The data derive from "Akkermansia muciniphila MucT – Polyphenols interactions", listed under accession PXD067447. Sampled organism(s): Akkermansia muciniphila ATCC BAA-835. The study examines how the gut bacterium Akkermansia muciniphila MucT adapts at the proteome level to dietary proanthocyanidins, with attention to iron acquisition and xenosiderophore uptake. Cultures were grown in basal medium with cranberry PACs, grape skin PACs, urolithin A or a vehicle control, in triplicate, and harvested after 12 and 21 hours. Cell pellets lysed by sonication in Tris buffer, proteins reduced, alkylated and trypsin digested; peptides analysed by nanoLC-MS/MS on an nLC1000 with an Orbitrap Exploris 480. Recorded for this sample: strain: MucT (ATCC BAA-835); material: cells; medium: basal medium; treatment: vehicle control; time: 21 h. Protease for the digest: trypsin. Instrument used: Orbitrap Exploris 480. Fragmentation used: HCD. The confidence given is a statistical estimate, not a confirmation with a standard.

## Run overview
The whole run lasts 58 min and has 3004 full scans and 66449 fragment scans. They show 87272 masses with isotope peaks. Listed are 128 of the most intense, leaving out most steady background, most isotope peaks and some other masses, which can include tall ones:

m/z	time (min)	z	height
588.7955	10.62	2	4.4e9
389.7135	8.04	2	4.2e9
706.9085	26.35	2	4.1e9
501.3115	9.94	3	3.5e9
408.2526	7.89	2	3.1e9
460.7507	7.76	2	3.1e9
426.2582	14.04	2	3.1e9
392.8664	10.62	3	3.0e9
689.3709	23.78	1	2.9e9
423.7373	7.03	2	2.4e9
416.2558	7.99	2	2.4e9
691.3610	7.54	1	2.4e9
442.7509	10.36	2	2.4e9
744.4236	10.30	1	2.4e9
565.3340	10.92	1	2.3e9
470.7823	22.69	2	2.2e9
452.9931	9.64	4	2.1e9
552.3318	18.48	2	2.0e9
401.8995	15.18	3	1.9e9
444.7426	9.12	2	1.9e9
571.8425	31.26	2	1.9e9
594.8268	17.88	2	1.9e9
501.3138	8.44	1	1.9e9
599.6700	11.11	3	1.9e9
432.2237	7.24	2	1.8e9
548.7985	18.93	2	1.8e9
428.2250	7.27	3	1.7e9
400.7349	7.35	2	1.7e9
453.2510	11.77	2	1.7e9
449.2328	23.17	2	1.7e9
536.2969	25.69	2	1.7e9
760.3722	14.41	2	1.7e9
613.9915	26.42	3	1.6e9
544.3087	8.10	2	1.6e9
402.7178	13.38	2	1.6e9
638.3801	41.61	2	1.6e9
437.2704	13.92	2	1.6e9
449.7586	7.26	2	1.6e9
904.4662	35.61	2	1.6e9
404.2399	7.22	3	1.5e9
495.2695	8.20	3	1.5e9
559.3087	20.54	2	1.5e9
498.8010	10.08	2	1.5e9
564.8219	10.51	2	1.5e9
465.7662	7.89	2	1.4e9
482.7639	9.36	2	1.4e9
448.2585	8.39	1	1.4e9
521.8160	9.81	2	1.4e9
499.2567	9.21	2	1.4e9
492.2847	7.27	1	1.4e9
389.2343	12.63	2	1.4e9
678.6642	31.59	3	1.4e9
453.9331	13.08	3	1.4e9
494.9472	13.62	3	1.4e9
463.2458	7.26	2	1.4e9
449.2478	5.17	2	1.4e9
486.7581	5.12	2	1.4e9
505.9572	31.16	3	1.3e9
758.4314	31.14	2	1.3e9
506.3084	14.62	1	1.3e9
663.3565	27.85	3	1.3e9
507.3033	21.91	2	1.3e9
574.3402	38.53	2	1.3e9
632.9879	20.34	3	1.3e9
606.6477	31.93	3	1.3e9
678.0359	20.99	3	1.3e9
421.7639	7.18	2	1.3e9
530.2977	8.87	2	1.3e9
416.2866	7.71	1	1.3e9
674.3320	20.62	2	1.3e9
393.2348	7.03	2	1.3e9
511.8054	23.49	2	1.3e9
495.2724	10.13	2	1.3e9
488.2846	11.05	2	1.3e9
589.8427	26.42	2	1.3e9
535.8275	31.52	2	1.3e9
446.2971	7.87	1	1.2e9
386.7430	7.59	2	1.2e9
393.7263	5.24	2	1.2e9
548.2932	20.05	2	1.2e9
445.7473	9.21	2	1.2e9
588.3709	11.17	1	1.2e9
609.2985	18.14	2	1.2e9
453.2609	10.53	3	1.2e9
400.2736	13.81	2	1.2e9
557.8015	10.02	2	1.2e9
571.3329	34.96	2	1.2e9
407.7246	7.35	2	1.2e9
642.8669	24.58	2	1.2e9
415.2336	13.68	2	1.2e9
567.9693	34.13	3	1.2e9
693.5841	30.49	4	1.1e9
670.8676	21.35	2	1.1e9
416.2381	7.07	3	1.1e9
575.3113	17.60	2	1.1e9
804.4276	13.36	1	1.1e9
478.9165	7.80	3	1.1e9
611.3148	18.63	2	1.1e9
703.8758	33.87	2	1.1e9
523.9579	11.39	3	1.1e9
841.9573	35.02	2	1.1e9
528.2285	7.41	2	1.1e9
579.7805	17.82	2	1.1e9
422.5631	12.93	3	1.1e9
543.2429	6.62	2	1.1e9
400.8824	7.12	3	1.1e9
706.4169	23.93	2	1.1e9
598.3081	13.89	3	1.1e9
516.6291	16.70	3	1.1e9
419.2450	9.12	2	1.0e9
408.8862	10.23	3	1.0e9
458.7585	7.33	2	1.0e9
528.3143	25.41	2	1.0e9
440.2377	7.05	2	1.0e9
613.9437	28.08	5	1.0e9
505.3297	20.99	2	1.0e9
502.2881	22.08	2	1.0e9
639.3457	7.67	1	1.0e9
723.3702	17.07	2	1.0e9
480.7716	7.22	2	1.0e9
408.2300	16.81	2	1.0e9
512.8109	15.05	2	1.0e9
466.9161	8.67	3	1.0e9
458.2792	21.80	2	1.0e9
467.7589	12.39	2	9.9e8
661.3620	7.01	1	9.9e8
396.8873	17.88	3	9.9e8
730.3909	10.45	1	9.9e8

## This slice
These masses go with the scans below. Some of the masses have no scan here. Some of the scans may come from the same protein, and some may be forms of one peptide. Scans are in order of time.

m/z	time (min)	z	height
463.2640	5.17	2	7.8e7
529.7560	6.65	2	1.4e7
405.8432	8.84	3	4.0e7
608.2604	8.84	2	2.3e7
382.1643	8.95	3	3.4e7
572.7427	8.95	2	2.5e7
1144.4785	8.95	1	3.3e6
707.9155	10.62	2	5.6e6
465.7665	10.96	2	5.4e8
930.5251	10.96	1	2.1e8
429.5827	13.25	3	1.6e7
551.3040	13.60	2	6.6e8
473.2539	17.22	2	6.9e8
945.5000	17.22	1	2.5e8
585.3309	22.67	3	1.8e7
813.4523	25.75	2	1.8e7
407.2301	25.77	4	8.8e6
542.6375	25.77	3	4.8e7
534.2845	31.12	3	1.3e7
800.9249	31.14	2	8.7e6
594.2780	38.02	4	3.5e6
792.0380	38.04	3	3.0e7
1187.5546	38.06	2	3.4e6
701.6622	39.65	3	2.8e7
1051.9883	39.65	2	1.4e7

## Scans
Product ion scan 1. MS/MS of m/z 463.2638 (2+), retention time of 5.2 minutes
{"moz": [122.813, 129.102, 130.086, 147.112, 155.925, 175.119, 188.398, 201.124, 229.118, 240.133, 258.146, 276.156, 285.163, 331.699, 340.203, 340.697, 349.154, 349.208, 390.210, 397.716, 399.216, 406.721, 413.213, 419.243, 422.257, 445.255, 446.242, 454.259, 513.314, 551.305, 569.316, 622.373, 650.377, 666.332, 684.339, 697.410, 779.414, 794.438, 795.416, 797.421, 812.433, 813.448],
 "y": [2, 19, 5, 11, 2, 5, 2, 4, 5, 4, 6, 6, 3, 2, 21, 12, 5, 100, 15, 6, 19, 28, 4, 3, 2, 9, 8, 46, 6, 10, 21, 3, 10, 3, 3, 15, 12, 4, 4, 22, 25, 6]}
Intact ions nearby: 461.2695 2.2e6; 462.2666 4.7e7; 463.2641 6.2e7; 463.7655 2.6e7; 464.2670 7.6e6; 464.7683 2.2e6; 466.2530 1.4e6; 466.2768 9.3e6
Best candidate: IDKRHEK
Reliability: 99%
Could also be: n/a
Protein: Carboxyl transferase (Amuc_0201, B2UM96)
Peak assignments: 147.11 (y1), 276.16 (y2), 413.21 (y3), 569.32 (y4), 285.16 (y4(2+)), 697.41 (y5), 349.21 (y5(2+)), 812.43 (y6), 406.72 (y6(2+)), 229.12 (b2), 513.31 (b4), 650.38 (b5), 779.41 (b6), 390.21 (b6(2+)), 129.10 (y1-H2O), 130.09 (y1-NH3), 258.15 (y2-H2O), 551.31 (y4-H2O), 340.20 (y5-H2O(2+)), 340.70 (y5-NH3(2+)), 795.42 (y6-NH3), 397.72 (y6-H2O(2+)), 201.12 (a2), 622.37 (a5), 454.26 (p-H2O(2+))

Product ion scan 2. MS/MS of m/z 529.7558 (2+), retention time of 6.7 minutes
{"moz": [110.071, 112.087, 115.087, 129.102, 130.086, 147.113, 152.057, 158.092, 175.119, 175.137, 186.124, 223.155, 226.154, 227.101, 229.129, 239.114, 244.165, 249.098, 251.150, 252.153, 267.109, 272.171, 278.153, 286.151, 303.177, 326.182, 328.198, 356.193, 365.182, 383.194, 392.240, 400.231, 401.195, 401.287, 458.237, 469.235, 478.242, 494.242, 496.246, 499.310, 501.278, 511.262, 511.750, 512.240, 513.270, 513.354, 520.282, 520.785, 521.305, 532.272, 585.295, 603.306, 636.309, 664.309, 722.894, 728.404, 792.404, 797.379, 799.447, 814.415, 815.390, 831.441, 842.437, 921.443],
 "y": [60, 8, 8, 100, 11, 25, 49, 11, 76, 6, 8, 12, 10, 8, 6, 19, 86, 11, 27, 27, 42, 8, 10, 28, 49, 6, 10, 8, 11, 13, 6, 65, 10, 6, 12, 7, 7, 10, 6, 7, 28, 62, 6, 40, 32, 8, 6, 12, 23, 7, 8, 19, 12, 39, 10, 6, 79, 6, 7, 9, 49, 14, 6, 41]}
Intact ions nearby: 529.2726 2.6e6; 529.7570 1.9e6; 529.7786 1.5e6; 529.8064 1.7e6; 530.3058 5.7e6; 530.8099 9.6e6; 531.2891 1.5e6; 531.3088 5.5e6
Best candidate: HEKGEMTAR
Reliability: 99%
Could also be: n/a
Protein: Carboxyl transferase (Amuc_0201, B2UM96)
Peak assignments: 175.12 (y1), 478.24 (y4), 664.31 (y6), 792.40 (y7), 921.44 (y8), 267.11 (b2), 158.09 (y1-NH3), 229.13 (y2-NH3), 249.10 (b2-H2O), 239.11 (a2), 110.07 (imm(H)), 112.09 (imm(R-NH3))

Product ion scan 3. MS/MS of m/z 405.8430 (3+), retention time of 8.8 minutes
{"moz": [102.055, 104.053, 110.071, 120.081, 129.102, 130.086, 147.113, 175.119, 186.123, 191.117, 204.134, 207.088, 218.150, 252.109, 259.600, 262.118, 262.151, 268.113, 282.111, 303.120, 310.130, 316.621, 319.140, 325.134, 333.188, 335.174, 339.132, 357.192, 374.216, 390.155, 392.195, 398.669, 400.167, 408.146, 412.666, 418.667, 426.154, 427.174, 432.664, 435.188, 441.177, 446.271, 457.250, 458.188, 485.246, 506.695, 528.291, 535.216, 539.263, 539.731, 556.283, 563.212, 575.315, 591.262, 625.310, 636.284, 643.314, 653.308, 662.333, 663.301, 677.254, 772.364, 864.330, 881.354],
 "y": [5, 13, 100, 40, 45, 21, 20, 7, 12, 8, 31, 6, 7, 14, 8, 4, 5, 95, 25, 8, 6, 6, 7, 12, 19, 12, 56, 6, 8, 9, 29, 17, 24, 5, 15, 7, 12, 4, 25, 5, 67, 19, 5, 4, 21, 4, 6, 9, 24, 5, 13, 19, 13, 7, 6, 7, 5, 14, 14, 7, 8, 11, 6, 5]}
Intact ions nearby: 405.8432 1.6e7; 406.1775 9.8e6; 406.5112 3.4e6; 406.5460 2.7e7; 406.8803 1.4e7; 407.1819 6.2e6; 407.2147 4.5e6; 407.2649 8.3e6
Best candidate: HNC(+71.04)HNFGMGK
Reliability: 90%
Could also be: n/a
Protein: Carboxyl transferase (Amuc_0201, B2UM96)
Peak assignments: 147.11 (y1), 204.13 (y2), 335.17 (y3), 392.20 (y4), 539.26 (y5), 653.31 (y6), 539.73 (y9(2+)), 252.11 (b2), 426.15 (b3), 563.21 (b4), 282.11 (b4(2+)), 677.25 (b5), 339.13 (b5(2+)), 412.67 (b6(2+)), 881.35 (b7), 441.18 (b7(2+)), 506.70 (b8(2+)), 129.10 (y1-H2O), 130.09 (y1-NH3), 186.12 (y2-H2O), 636.28 (y6-NH3), 408.15 (b3-H2O), 432.66 (b7-NH3(2+)), 535.22 (a4), 400.17 (p-NH3(3+)), 262.12 (internal-NF), 319.14 (internal-NFG), 104.05 (imm(M)), 110.07 (imm(H)), 120.08 (imm(F))

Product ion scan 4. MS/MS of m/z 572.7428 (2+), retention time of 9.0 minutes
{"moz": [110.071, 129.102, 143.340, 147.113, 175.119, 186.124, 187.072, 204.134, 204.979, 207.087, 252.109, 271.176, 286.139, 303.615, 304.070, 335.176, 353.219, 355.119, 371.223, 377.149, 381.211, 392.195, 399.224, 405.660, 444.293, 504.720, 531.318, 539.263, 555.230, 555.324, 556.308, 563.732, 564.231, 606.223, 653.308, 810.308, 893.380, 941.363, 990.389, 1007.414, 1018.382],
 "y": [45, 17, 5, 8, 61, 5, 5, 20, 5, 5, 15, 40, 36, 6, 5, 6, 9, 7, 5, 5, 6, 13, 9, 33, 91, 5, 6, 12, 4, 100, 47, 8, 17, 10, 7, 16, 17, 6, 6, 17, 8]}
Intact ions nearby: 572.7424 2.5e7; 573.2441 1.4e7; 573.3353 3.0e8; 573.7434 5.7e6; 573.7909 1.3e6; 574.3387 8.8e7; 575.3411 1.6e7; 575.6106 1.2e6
Against scan 3, this peptide measures about 71.04 Da lighter. Recurring here: that scan's b2, y1, y2, y3, y4, y5 and y6. Moved by the same mass, divided by the ion's charge: scan 3's b3 to 355.12, b5 to 606.22, b5(2+) to 303.62, b6(2+) to 377.15, b7 to 810.31.
Best candidate: HNCHNFGMGK
Reliability: 99%
Could also be: n/a
Protein: Carboxyl transferase (Amuc_0201, B2UM96)
Peak assignments: 147.11 (y1), 204.13 (y2), 335.18 (y3), 392.20 (y4), 539.26 (y5), 653.31 (y6), 893.38 (y8), 1007.41 (y9), 252.11 (b2), 355.12 (b3), 606.22 (b5), 303.62 (b5(2+)), 377.15 (b6(2+)), 810.31 (b7), 405.66 (b7(2+)), 941.36 (b8), 129.10 (y1-H2O), 186.12 (y2-H2O), 990.39 (y9-NH3), 563.73 (p-H2O(2+)), 564.23 (p-NH3(2+)), 110.07 (imm(H))

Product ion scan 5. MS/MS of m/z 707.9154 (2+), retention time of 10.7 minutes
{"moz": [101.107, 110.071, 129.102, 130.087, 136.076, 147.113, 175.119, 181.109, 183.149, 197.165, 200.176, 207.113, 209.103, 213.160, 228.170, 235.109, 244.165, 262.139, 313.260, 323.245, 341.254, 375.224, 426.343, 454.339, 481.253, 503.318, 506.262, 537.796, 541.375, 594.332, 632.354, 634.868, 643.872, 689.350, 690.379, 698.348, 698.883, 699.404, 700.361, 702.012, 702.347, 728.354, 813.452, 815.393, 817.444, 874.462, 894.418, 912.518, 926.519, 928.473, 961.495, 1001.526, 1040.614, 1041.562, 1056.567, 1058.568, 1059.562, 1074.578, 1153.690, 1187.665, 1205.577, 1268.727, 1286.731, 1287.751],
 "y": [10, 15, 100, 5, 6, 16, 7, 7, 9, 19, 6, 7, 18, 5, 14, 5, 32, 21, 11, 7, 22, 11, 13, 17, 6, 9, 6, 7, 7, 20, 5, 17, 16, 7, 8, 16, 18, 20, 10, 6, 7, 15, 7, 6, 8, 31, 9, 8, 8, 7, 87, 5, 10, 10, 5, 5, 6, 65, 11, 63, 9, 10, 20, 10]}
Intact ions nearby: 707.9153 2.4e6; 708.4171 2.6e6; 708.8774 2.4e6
Best candidate: KVILSGGQEKIDK
Reliability: 99%
Could also be: n/a
Protein: Carboxyl transferase (Amuc_0201, B2UM96)
Peak assignments: 147.11 (y1), 262.14 (y2), 375.22 (y3), 503.32 (y4), 632.35 (y5), 817.44 (y7), 874.46 (y8), 961.50 (y9), 481.25 (y9(2+)), 1074.58 (y10), 537.80 (y10(2+)), 1187.67 (y11), 594.33 (y11(2+)), 1286.73 (y12), 643.87 (y12(2+)), 228.17 (b2), 341.25 (b3), 454.34 (b4), 541.38 (b5), 912.52 (b9), 1040.61 (b10), 1153.69 (b11), 1268.73 (b12), 634.87 (b12(2+)), 129.10 (y1-H2O), 130.09 (y1-NH3), 1056.57 (y10-H2O), 323.25 (b3-H2O), 101.11 (a1), 200.18 (a2), 313.26 (a3), 426.34 (a4), 699.40 (p-NH3(2+)), 213.16 (internal-VI)

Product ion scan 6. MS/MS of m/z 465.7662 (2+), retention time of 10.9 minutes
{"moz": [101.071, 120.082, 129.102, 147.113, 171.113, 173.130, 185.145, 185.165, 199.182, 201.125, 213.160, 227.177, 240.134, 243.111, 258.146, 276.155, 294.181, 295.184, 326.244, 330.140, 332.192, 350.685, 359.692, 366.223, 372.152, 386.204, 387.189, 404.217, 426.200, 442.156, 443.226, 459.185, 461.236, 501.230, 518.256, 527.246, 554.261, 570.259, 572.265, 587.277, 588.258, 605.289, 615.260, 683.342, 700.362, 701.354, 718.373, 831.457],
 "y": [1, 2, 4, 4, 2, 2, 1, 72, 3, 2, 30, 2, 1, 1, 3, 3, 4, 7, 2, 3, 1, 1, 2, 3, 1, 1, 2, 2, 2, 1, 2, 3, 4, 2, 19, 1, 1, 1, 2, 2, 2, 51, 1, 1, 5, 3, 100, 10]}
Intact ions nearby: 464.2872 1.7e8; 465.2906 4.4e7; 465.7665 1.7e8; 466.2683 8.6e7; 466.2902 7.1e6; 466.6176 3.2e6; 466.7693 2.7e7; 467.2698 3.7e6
Best candidate: VILSGGQEK
Reliability: 99%
Could also be: n/a
Protein: Carboxyl transferase (Amuc_0201, B2UM96)
Peak assignments: 147.11 (y1), 276.16 (y2), 404.22 (y3), 461.24 (y4), 518.26 (y5), 605.29 (y6), 718.37 (y7), 359.69 (y7(2+)), 831.46 (y8), 213.16 (b2), 326.24 (b3), 129.10 (y1-H2O), 258.15 (y2-H2O), 386.20 (y3-H2O), 387.19 (y3-NH3), 443.23 (y4-H2O), 501.23 (y5-NH3), 587.28 (y6-H2O), 588.26 (y6-NH3), 700.36 (y7-H2O), 350.69 (y7-H2O(2+)), 185.17 (a2), 173.13 (internal-LS-CO), 199.18 (internal-IL-CO), 201.13 (internal-LS), 227.18 (internal-IL), 243.11 (internal-GGQ), 330.14 (internal-SGGQ), 372.15 (internal-GGQE), 101.07 (imm(Q))

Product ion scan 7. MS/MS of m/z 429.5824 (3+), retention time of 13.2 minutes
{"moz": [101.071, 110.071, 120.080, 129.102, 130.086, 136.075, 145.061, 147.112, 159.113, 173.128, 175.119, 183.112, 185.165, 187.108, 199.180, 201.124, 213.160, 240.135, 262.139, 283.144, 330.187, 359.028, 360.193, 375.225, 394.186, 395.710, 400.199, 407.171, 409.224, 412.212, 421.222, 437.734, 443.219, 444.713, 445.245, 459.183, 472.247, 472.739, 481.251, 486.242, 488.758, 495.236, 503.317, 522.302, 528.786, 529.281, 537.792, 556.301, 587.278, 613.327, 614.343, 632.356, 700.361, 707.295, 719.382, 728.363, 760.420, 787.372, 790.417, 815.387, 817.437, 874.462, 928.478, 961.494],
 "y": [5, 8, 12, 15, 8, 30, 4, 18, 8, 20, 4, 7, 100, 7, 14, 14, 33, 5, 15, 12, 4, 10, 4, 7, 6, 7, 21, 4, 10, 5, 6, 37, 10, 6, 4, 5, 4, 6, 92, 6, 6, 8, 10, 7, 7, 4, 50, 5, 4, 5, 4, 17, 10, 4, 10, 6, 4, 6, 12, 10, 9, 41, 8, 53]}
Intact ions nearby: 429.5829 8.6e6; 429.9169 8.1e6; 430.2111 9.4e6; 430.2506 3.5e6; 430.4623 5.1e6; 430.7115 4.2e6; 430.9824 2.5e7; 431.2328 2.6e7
Compared with scan 5, this peptide measures about 128.09 Da lighter. Shared peaks include scan 5's y3, y4, y5, y7, y8, y9, y9(2+) and y10(2+). Moved by the same mass: scan 5's b3 to 213.16 (b2 here).
Best candidate: VILSGGQEKIDK
Reliability: 99%
Could also be: n/a
Protein: Carboxyl transferase (Amuc_0201, B2UM96)
Peak assignments: 147.11 (y1), 262.14 (y2), 375.23 (y3), 503.32 (y4), 632.36 (y5), 760.42 (y6), 817.44 (y7), 409.22 (y7(2+)), 874.46 (y8), 437.73 (y8(2+)), 961.49 (y9), 481.25 (y9(2+)), 537.79 (y10(2+)), 213.16 (b2), 129.10 (y1-H2O), 130.09 (y1-NH3), 472.25 (y9-H2O(2+)), 472.74 (y9-NH3(2+)), 528.79 (y10-H2O(2+)), 529.28 (y10-NH3(2+)), 185.17 (a2), 145.06 (internal-SG), 173.13 (internal-LS-CO), 183.11 (internal-LS-H2O), 201.12 (internal-LS), 101.07 (imm(Q))

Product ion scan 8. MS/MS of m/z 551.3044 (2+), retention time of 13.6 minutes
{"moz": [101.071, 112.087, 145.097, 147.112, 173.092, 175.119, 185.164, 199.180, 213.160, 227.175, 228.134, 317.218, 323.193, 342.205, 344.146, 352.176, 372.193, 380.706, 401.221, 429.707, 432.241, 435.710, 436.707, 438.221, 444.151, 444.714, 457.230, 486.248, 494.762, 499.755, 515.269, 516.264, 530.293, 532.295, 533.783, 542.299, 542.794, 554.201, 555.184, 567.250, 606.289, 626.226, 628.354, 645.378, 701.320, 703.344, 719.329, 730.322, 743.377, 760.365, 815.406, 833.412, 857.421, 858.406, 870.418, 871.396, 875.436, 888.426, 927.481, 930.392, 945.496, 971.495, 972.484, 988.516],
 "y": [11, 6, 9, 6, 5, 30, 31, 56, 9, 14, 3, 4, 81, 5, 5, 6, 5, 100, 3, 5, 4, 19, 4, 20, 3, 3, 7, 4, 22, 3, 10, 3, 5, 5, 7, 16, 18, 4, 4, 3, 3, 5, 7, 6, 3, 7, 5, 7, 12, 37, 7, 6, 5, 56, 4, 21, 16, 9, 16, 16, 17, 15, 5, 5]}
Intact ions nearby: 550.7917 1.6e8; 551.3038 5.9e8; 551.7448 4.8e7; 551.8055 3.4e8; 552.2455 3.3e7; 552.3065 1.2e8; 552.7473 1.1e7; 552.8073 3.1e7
Best candidate: LIDDLNSRR
Reliability: 99%
Could also be: n/a
Protein: Carboxyl transferase (Amuc_0201, B2UM96)
Peak assignments: 175.12 (y1), 532.30 (y4), 645.38 (y5), 323.19 (y5(2+)), 380.71 (y6(2+)), 875.44 (y7), 438.22 (y7(2+)), 988.52 (y8), 494.76 (y8(2+)), 227.18 (b2), 342.21 (b3), 457.23 (b4), 927.48 (b8), 401.22 (y3-NH3), 515.27 (y4-NH3), 628.35 (y5-NH3), 743.38 (y6-NH3), 372.19 (y6-NH3(2+)), 857.42 (y7-H2O), 858.41 (y7-NH3), 429.71 (y7-NH3(2+)), 971.50 (y8-NH3), 486.25 (y8-NH3(2+)), 199.18 (a2), 542.30 (p-H2O(2+)), 542.79 (p-NH3(2+)), 228.13 (internal-LN), 344.15 (internal-IDD), 112.09 (imm(R-NH3))

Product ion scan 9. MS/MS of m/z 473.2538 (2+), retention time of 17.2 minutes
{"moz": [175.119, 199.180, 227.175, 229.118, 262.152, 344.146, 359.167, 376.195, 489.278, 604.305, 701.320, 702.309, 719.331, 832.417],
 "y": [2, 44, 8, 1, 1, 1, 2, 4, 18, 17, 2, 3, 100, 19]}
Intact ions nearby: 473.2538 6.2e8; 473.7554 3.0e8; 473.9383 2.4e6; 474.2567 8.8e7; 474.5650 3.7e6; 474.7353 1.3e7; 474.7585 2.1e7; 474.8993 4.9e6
Relative to scan 8, the neutral mass is about 156.10 Da lighter. The peaks in common include scan 8's b2 and y1. Moved by the same mass: that scan's y4 to 376.20 (y3 here), y5 to 489.28 (y4 here), y7 to 719.33 (y6 here), y8 to 832.42 (y7 here).
Best candidate: LIDDLNSR
Reliability: 99%
Could also be: n/a
Protein: Carboxyl transferase (Amuc_0201, B2UM96)
Peak assignments: 175.12 (y1), 262.15 (y2), 376.20 (y3), 489.28 (y4), 604.31 (y5), 719.33 (y6), 832.42 (y7), 227.18 (b2), 359.17 (y3-NH3), 701.32 (y6-H2O), 702.31 (y6-NH3), 199.18 (a2), 229.12 (internal-ID), 344.15 (internal-IDD)

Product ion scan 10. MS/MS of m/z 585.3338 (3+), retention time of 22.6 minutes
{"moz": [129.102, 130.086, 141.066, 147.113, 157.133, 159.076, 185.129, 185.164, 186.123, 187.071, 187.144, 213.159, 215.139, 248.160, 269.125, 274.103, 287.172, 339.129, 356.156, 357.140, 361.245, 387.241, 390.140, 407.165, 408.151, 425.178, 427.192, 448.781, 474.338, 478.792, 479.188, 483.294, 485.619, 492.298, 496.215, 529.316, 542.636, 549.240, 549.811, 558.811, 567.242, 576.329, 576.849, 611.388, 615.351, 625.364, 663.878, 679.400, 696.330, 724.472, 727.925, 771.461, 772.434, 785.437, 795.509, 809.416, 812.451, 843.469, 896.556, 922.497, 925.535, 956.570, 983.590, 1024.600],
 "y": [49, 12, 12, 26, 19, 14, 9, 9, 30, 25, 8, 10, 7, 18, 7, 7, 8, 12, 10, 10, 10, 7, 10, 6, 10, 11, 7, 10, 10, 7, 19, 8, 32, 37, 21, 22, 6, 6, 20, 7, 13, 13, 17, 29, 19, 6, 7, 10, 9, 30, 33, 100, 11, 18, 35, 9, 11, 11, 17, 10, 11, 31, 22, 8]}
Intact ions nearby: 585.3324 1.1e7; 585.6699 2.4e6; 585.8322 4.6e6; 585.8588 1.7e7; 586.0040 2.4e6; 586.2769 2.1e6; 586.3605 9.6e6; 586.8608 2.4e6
Best candidate: AIDPKLIDDLNSRRK
Reliability: 99%
Could also be: n/a
Protein: Carboxyl transferase (Amuc_0201, B2UM96)
Peak assignments: 147.11 (y1), 387.24 (y6(2+)), 558.81 (y9(2+)), 615.35 (y10(2+)), 679.40 (y11(2+)), 727.93 (y12(2+)), 485.62 (y12(3+)), 785.44 (y13(2+)), 185.13 (b2), 129.10 (y1-H2O), 130.09 (y1-NH3), 529.32 (y4-NH3), 157.13 (a2)
Looks chimeric with: LTGKPLSDLVK [z=2] - 215.14 (b2), 771.46 (y7), 812.45 (b8), 925.54 (b9), 1024.60 (b10)

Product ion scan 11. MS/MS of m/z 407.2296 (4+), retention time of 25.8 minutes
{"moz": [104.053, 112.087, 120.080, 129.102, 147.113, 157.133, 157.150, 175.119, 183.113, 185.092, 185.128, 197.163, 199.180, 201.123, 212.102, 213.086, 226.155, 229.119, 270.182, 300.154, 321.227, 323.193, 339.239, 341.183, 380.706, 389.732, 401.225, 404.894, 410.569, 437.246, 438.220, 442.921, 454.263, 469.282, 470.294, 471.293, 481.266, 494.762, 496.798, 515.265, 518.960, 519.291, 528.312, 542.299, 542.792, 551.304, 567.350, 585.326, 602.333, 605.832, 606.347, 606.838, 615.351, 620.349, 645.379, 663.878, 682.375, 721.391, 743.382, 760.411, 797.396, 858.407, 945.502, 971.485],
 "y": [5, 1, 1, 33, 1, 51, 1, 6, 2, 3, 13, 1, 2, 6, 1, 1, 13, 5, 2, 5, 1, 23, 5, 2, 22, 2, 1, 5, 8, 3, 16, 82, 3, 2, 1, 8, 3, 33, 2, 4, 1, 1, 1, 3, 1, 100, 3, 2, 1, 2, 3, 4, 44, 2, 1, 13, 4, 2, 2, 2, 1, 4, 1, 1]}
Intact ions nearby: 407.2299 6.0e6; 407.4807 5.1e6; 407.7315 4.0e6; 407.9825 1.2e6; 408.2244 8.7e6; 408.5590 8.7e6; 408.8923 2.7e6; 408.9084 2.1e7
Relative to scan 10, this peptide measures about 128.09 Da lighter. The peaks in common include scan 10's b2. Moved by the same mass, divided by the ion's charge: that scan's y6(2+) to 323.19 (y5(2+) here), y9(2+) to 494.76 (y8(2+) here), y10(2+) to 551.30 (y9(2+) here), y11(2+) to 615.35 (y10(2+) here), y12(2+) to 663.88 (y11(2+) here).
Best candidate: AIDPKLIDDLNSRR
Reliability: 99%
Could also be: n/a
Protein: Carboxyl transferase (Amuc_0201, B2UM96)
Peak assignments: 175.12 (y1), 645.38 (y5), 323.19 (y5(2+)), 760.41 (y6), 380.71 (y6(2+)), 438.22 (y7(2+)), 494.76 (y8(2+)), 551.30 (y9(2+)), 615.35 (y10(2+)), 410.57 (y10(3+)), 663.88 (y11(2+)), 442.92 (y11(3+)), 721.39 (y12(2+)), 481.27 (y12(3+)), 518.96 (y13(3+)), 185.13 (b2), 300.15 (b3), 401.23 (y3-NH3), 515.27 (y4-NH3), 743.38 (y6-NH3), 858.41 (y7-NH3), 971.49 (y8-NH3), 542.30 (y9-H2O(2+)), 542.79 (y9-NH3(2+)), 606.35 (y10-H2O(2+)), 606.84 (y10-NH3(2+)), 157.13 (a2), 185.09 (internal-DP-CO), 201.12 (internal-ID-CO), 213.09 (internal-DP), 226.16 (internal-PK), 229.12 (internal-ID), 339.24 (internal-PKL), 341.18 (internal-DPK), 454.26 (internal-IDPK), 470.29 (internal-KLID), 567.35 (internal-PKLID), 682.38 (internal-PKLIDD), 112.09 (imm(R-NH3)), 519.29 (y13(3+) isotope)

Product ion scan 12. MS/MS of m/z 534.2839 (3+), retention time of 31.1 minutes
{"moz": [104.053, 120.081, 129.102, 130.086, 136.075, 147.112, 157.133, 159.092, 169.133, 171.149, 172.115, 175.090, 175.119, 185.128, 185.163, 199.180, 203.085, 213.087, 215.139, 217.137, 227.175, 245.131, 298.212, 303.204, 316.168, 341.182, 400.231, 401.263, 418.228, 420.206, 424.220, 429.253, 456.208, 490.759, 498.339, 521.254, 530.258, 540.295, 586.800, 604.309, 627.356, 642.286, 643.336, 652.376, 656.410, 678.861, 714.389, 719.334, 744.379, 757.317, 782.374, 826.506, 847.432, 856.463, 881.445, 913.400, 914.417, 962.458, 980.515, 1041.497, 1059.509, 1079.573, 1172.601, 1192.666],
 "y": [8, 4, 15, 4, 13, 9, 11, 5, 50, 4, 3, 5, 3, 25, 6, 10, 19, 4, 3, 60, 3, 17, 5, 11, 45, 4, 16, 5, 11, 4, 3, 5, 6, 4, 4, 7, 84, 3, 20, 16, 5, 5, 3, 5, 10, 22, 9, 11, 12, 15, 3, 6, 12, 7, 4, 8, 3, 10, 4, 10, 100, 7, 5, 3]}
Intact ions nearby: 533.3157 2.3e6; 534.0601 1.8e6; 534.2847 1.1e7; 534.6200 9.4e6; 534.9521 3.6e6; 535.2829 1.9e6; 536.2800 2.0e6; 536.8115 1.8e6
Relative to scan 9, the neutral mass is about 655.34 Da heavier. The peaks in common include scan 9's y1, y5 and y6.
Best candidate: MAIDPKLIDDLNSR
Reliability: 90%
Could also be: n/a
Protein: Carboxyl transferase (Amuc_0201, B2UM96)
Peak assignments: 175.12 (y1), 604.31 (y5), 719.33 (y6), 643.34 (y11(2+)), 203.09 (b2), 316.17 (b3), 980.52 (b9-NH3), 490.76 (b9-NH3(2+)), 175.09 (a2), 104.05 (imm(M))

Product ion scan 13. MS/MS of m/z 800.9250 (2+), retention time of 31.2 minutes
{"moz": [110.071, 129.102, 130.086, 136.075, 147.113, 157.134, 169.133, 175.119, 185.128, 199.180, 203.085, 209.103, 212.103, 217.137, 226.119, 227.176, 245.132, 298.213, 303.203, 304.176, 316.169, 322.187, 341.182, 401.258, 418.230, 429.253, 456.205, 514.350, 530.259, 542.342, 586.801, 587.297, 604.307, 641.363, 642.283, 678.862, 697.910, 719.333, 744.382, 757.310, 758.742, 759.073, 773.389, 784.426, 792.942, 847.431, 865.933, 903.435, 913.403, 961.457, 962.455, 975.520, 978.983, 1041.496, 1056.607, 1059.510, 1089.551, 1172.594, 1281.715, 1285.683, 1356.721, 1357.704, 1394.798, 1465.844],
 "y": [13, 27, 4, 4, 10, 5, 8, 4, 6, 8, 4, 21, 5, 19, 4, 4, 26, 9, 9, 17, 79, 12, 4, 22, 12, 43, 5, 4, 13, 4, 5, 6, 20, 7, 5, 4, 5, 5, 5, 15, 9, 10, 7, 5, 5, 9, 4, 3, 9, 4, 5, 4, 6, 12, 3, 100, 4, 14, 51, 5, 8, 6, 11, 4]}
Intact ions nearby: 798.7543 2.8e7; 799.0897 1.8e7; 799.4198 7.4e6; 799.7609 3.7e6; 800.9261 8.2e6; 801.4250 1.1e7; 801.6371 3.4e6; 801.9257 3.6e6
Same neutral mass as scan 12, at another charge and at about the same time. The peaks in common include that scan's b2, b3, y1, y5 and y6.
Best candidate: MAIDPKLIDDLNSR
Reliability: 90%
Could also be: n/a
Protein: Carboxyl transferase (Amuc_0201, B2UM96)
Peak assignments: 175.12 (y1), 604.31 (y5), 719.33 (y6), 1285.68 (y11), 203.09 (b2), 316.17 (b3)

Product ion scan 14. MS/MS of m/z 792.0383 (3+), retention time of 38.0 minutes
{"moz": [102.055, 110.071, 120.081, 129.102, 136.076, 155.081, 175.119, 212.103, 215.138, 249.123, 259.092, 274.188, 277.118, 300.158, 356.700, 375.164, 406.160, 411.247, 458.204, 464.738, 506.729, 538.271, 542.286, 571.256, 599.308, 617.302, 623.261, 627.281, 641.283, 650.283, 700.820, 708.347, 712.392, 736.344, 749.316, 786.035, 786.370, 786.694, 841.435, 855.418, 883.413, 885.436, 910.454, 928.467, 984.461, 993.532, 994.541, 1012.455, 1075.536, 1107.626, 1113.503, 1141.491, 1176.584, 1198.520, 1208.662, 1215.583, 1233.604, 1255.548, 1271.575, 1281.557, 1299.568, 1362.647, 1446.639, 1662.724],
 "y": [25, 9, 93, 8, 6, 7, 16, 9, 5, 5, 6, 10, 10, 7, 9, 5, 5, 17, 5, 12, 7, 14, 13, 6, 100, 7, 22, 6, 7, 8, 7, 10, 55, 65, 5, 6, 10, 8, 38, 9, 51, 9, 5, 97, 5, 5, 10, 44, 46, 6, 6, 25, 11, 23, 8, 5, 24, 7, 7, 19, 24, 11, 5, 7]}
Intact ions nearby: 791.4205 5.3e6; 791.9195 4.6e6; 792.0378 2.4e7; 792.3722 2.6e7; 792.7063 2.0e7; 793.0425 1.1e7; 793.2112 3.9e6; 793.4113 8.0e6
Best candidate: DRMGYLFEEGTFSEIGMHVR
Reliability: 99%
Could also be: n/a
Protein: Carboxyl transferase (Amuc_0201, B2UM96)
Peak assignments: 175.12 (y1), 274.19 (y2), 411.25 (y3), 542.29 (y4), 599.31 (y5), 300.16 (y5(2+)), 712.39 (y6), 356.70 (y6(2+)), 841.44 (y7), 928.47 (y8), 464.74 (y8(2+)), 1075.54 (y9), 538.27 (y9(2+)), 1176.58 (y10), 1233.60 (y11), 617.30 (y11(2+)), 1362.65 (y12), 623.26 (b5), 736.34 (b6), 883.41 (b7), 1012.46 (b8), 506.73 (b8(2+)), 1141.49 (b9), 571.26 (b9(2+)), 1198.52 (b10), 1299.57 (b11), 650.28 (b11(2+)), 1446.64 (b12), 1662.72 (b14), 910.45 (y8-H2O), 1215.58 (y11-H2O), 1281.56 (b11-H2O), 641.28 (b11-H2O(2+)), 708.35 (a6), 855.42 (a7), 984.46 (a8), 1113.50 (a9), 1271.58 (a11), 786.04 (p-H2O(3+)), 249.12 (internal-TF), 259.09 (internal-EE), 277.12 (internal-FE), 406.16 (internal-FEE), 102.06 (imm(E)), 110.07 (imm(H)), 120.08 (imm(F)), 136.08 (imm(Y)), 786.37 (p-H2O(3+) isotope)

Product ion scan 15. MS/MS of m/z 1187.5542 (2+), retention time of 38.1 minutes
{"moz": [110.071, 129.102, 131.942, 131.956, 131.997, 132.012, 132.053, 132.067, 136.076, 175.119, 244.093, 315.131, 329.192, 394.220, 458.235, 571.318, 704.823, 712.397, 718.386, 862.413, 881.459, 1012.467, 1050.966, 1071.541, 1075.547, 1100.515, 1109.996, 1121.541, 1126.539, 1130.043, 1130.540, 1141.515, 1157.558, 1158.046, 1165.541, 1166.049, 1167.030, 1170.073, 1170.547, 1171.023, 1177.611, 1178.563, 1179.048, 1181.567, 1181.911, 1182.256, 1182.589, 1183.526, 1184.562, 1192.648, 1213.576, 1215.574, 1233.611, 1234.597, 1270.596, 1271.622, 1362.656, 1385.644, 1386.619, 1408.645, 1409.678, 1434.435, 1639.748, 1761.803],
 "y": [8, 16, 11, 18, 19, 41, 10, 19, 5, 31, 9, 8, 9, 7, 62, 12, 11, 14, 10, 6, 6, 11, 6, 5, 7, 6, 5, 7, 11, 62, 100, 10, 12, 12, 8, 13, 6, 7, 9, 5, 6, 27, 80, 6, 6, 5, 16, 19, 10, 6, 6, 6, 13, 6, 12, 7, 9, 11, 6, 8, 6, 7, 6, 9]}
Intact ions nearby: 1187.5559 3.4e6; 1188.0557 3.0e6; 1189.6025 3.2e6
The same neutral mass as scan 14, in a different charge state and at about the same time. The peaks in common include that scan's b8, b9, y1, y6, y9, y11 and y12.
Best candidate: DRMGYLFEEGTFSEIGMHVR
Reliability: 90%
Could also be: n/a
Protein: Carboxyl transferase (Amuc_0201, B2UM96)
Peak assignments: 175.12 (y1), 712.40 (y6), 1075.55 (y9), 1233.61 (y11), 1362.66 (y12), 1130.04 (y19(2+)), 1012.47 (b8), 1141.52 (b9), 1050.97 (b18(2+)), 1100.52 (b19(2+)), 394.22 (y3-NH3), 1121.54 (y19-NH3(2+)), 1178.56 (p-H2O(2+)), 1179.05 (p-NH3(2+)), 110.07 (imm(H)), 136.08 (imm(Y)), 1130.54 (y19(2+) isotope)

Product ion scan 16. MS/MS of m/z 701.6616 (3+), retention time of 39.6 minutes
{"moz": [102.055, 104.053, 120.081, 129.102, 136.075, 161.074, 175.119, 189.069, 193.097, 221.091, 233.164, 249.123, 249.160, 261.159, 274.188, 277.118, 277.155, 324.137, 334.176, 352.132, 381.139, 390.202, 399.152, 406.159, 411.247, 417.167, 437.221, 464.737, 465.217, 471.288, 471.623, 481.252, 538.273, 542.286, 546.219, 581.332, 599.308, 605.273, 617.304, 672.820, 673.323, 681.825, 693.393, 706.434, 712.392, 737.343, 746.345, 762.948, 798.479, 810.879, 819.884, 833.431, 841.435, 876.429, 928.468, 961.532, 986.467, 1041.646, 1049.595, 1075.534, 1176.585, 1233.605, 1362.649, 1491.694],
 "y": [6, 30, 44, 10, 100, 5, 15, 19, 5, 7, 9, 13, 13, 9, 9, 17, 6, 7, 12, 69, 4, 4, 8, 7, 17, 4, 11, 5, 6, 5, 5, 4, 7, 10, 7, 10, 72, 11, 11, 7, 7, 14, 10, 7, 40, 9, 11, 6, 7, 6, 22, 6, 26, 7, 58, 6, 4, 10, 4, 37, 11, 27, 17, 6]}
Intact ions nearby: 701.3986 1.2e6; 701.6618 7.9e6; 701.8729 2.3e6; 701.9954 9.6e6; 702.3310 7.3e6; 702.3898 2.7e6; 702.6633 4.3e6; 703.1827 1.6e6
Compared with scan 14, the neutral mass is about 271.13 Da lighter. Recurring here: scan 14's y8, y8(2+), y9, y9(2+), y10, y11, y11(2+) and y12. Shifted by that mass: that scan's b5 to 352.13 (b3 here), b6 to 465.22 (b4 here).
Best candidate: MGYLFEEGTFSEIGMHVR
Reliability: 99%
Could also be: n/a
Protein: Carboxyl transferase (Amuc_0201, B2UM96)
Peak assignments: 175.12 (y1), 274.19 (y2), 411.25 (y3), 542.29 (y4), 599.31 (y5), 712.39 (y6), 841.44 (y7), 928.47 (y8), 464.74 (y8(2+)), 1075.53 (y9), 538.27 (y9(2+)), 1176.59 (y10), 1233.61 (y11), 617.30 (y11(2+)), 1362.65 (y12), 681.83 (y12(2+)), 1491.69 (y13), 746.35 (y13(2+)), 819.88 (y14(2+)), 876.43 (y15(2+)), 986.47 (y17(2+)), 189.07 (b2), 352.13 (b3), 465.22 (b4), 672.82 (y12-H2O(2+)), 737.34 (y13-H2O(2+)), 810.88 (y14-H2O(2+)), 161.07 (a2), 324.14 (a3), 437.22 (a4), 193.10 (internal-GY-CO), 221.09 (internal-GY), 233.16 (internal-LF-CO), 249.12 (internal-TF), 249.16 (internal-YL-CO), 261.16 (internal-LF), 277.12 (internal-FE), 277.16 (internal-YL), 334.18 (internal-GYL), 390.20 (internal-LFE), 406.16 (internal-FEE), 102.06 (imm(E)), 104.05 (imm(M)), 120.08 (imm(F)), 136.08 (imm(Y)), 673.32 (y12-H2O(2+) isotope)

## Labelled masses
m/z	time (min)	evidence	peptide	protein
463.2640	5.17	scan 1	IDKRHEK	Carboxyl transferase (B2UM96)
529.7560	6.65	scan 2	HEKGEMTAR	Carboxyl transferase (B2UM96)
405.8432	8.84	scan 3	HNC(+71.04)HNFGMGK	Carboxyl transferase (B2UM96)
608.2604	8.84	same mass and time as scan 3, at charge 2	HNC(+71.04)HNFGMGK	Carboxyl transferase (B2UM96)
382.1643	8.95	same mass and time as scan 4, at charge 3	HNCHNFGMGK	Carboxyl transferase (B2UM96)
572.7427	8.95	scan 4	HNCHNFGMGK	Carboxyl transferase (B2UM96)
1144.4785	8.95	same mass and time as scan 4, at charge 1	HNCHNFGMGK	Carboxyl transferase (B2UM96)
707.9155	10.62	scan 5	KVILSGGQEKIDK	Carboxyl transferase (B2UM96)
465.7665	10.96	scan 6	VILSGGQEK	Carboxyl transferase (B2UM96)
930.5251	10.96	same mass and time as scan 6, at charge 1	VILSGGQEK	Carboxyl transferase (B2UM96)
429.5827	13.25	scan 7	VILSGGQEKIDK	Carboxyl transferase (B2UM96)
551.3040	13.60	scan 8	LIDDLNSRR	Carboxyl transferase (B2UM96)
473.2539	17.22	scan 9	LIDDLNSR	Carboxyl transferase (B2UM96)
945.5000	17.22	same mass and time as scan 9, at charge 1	LIDDLNSR	Carboxyl transferase (B2UM96)
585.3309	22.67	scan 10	AIDPKLIDDLNSRRK	Carboxyl transferase (B2UM96)
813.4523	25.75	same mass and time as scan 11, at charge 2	AIDPKLIDDLNSRR	Carboxyl transferase (B2UM96)
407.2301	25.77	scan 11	AIDPKLIDDLNSRR	Carboxyl transferase (B2UM96)
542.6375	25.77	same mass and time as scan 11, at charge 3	AIDPKLIDDLNSRR	Carboxyl transferase (B2UM96)
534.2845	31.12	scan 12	MAIDPKLIDDLNSR	Carboxyl transferase (B2UM96)
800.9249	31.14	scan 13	MAIDPKLIDDLNSR	Carboxyl transferase (B2UM96)
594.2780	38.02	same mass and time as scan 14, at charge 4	DRMGYLFEEGTFSEIGMHVR	Carboxyl transferase (B2UM96)
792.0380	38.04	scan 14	DRMGYLFEEGTFSEIGMHVR	Carboxyl transferase (B2UM96)
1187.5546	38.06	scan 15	DRMGYLFEEGTFSEIGMHVR	Carboxyl transferase (B2UM96)
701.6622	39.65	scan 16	MGYLFEEGTFSEIGMHVR	Carboxyl transferase (B2UM96)
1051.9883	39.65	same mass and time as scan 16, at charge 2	MGYLFEEGTFSEIGMHVR	Carboxyl transferase (B2UM96)

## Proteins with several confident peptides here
- Scans 1, 2, 3, 4, 5, 6, 7, 8, 9, 10, 11, 12, 13, 14, 15 and 16: 13 peptides of Carboxyl transferase (Amuc_0201, B2UM96). These scans cover residues 1-69 of its 521 residues.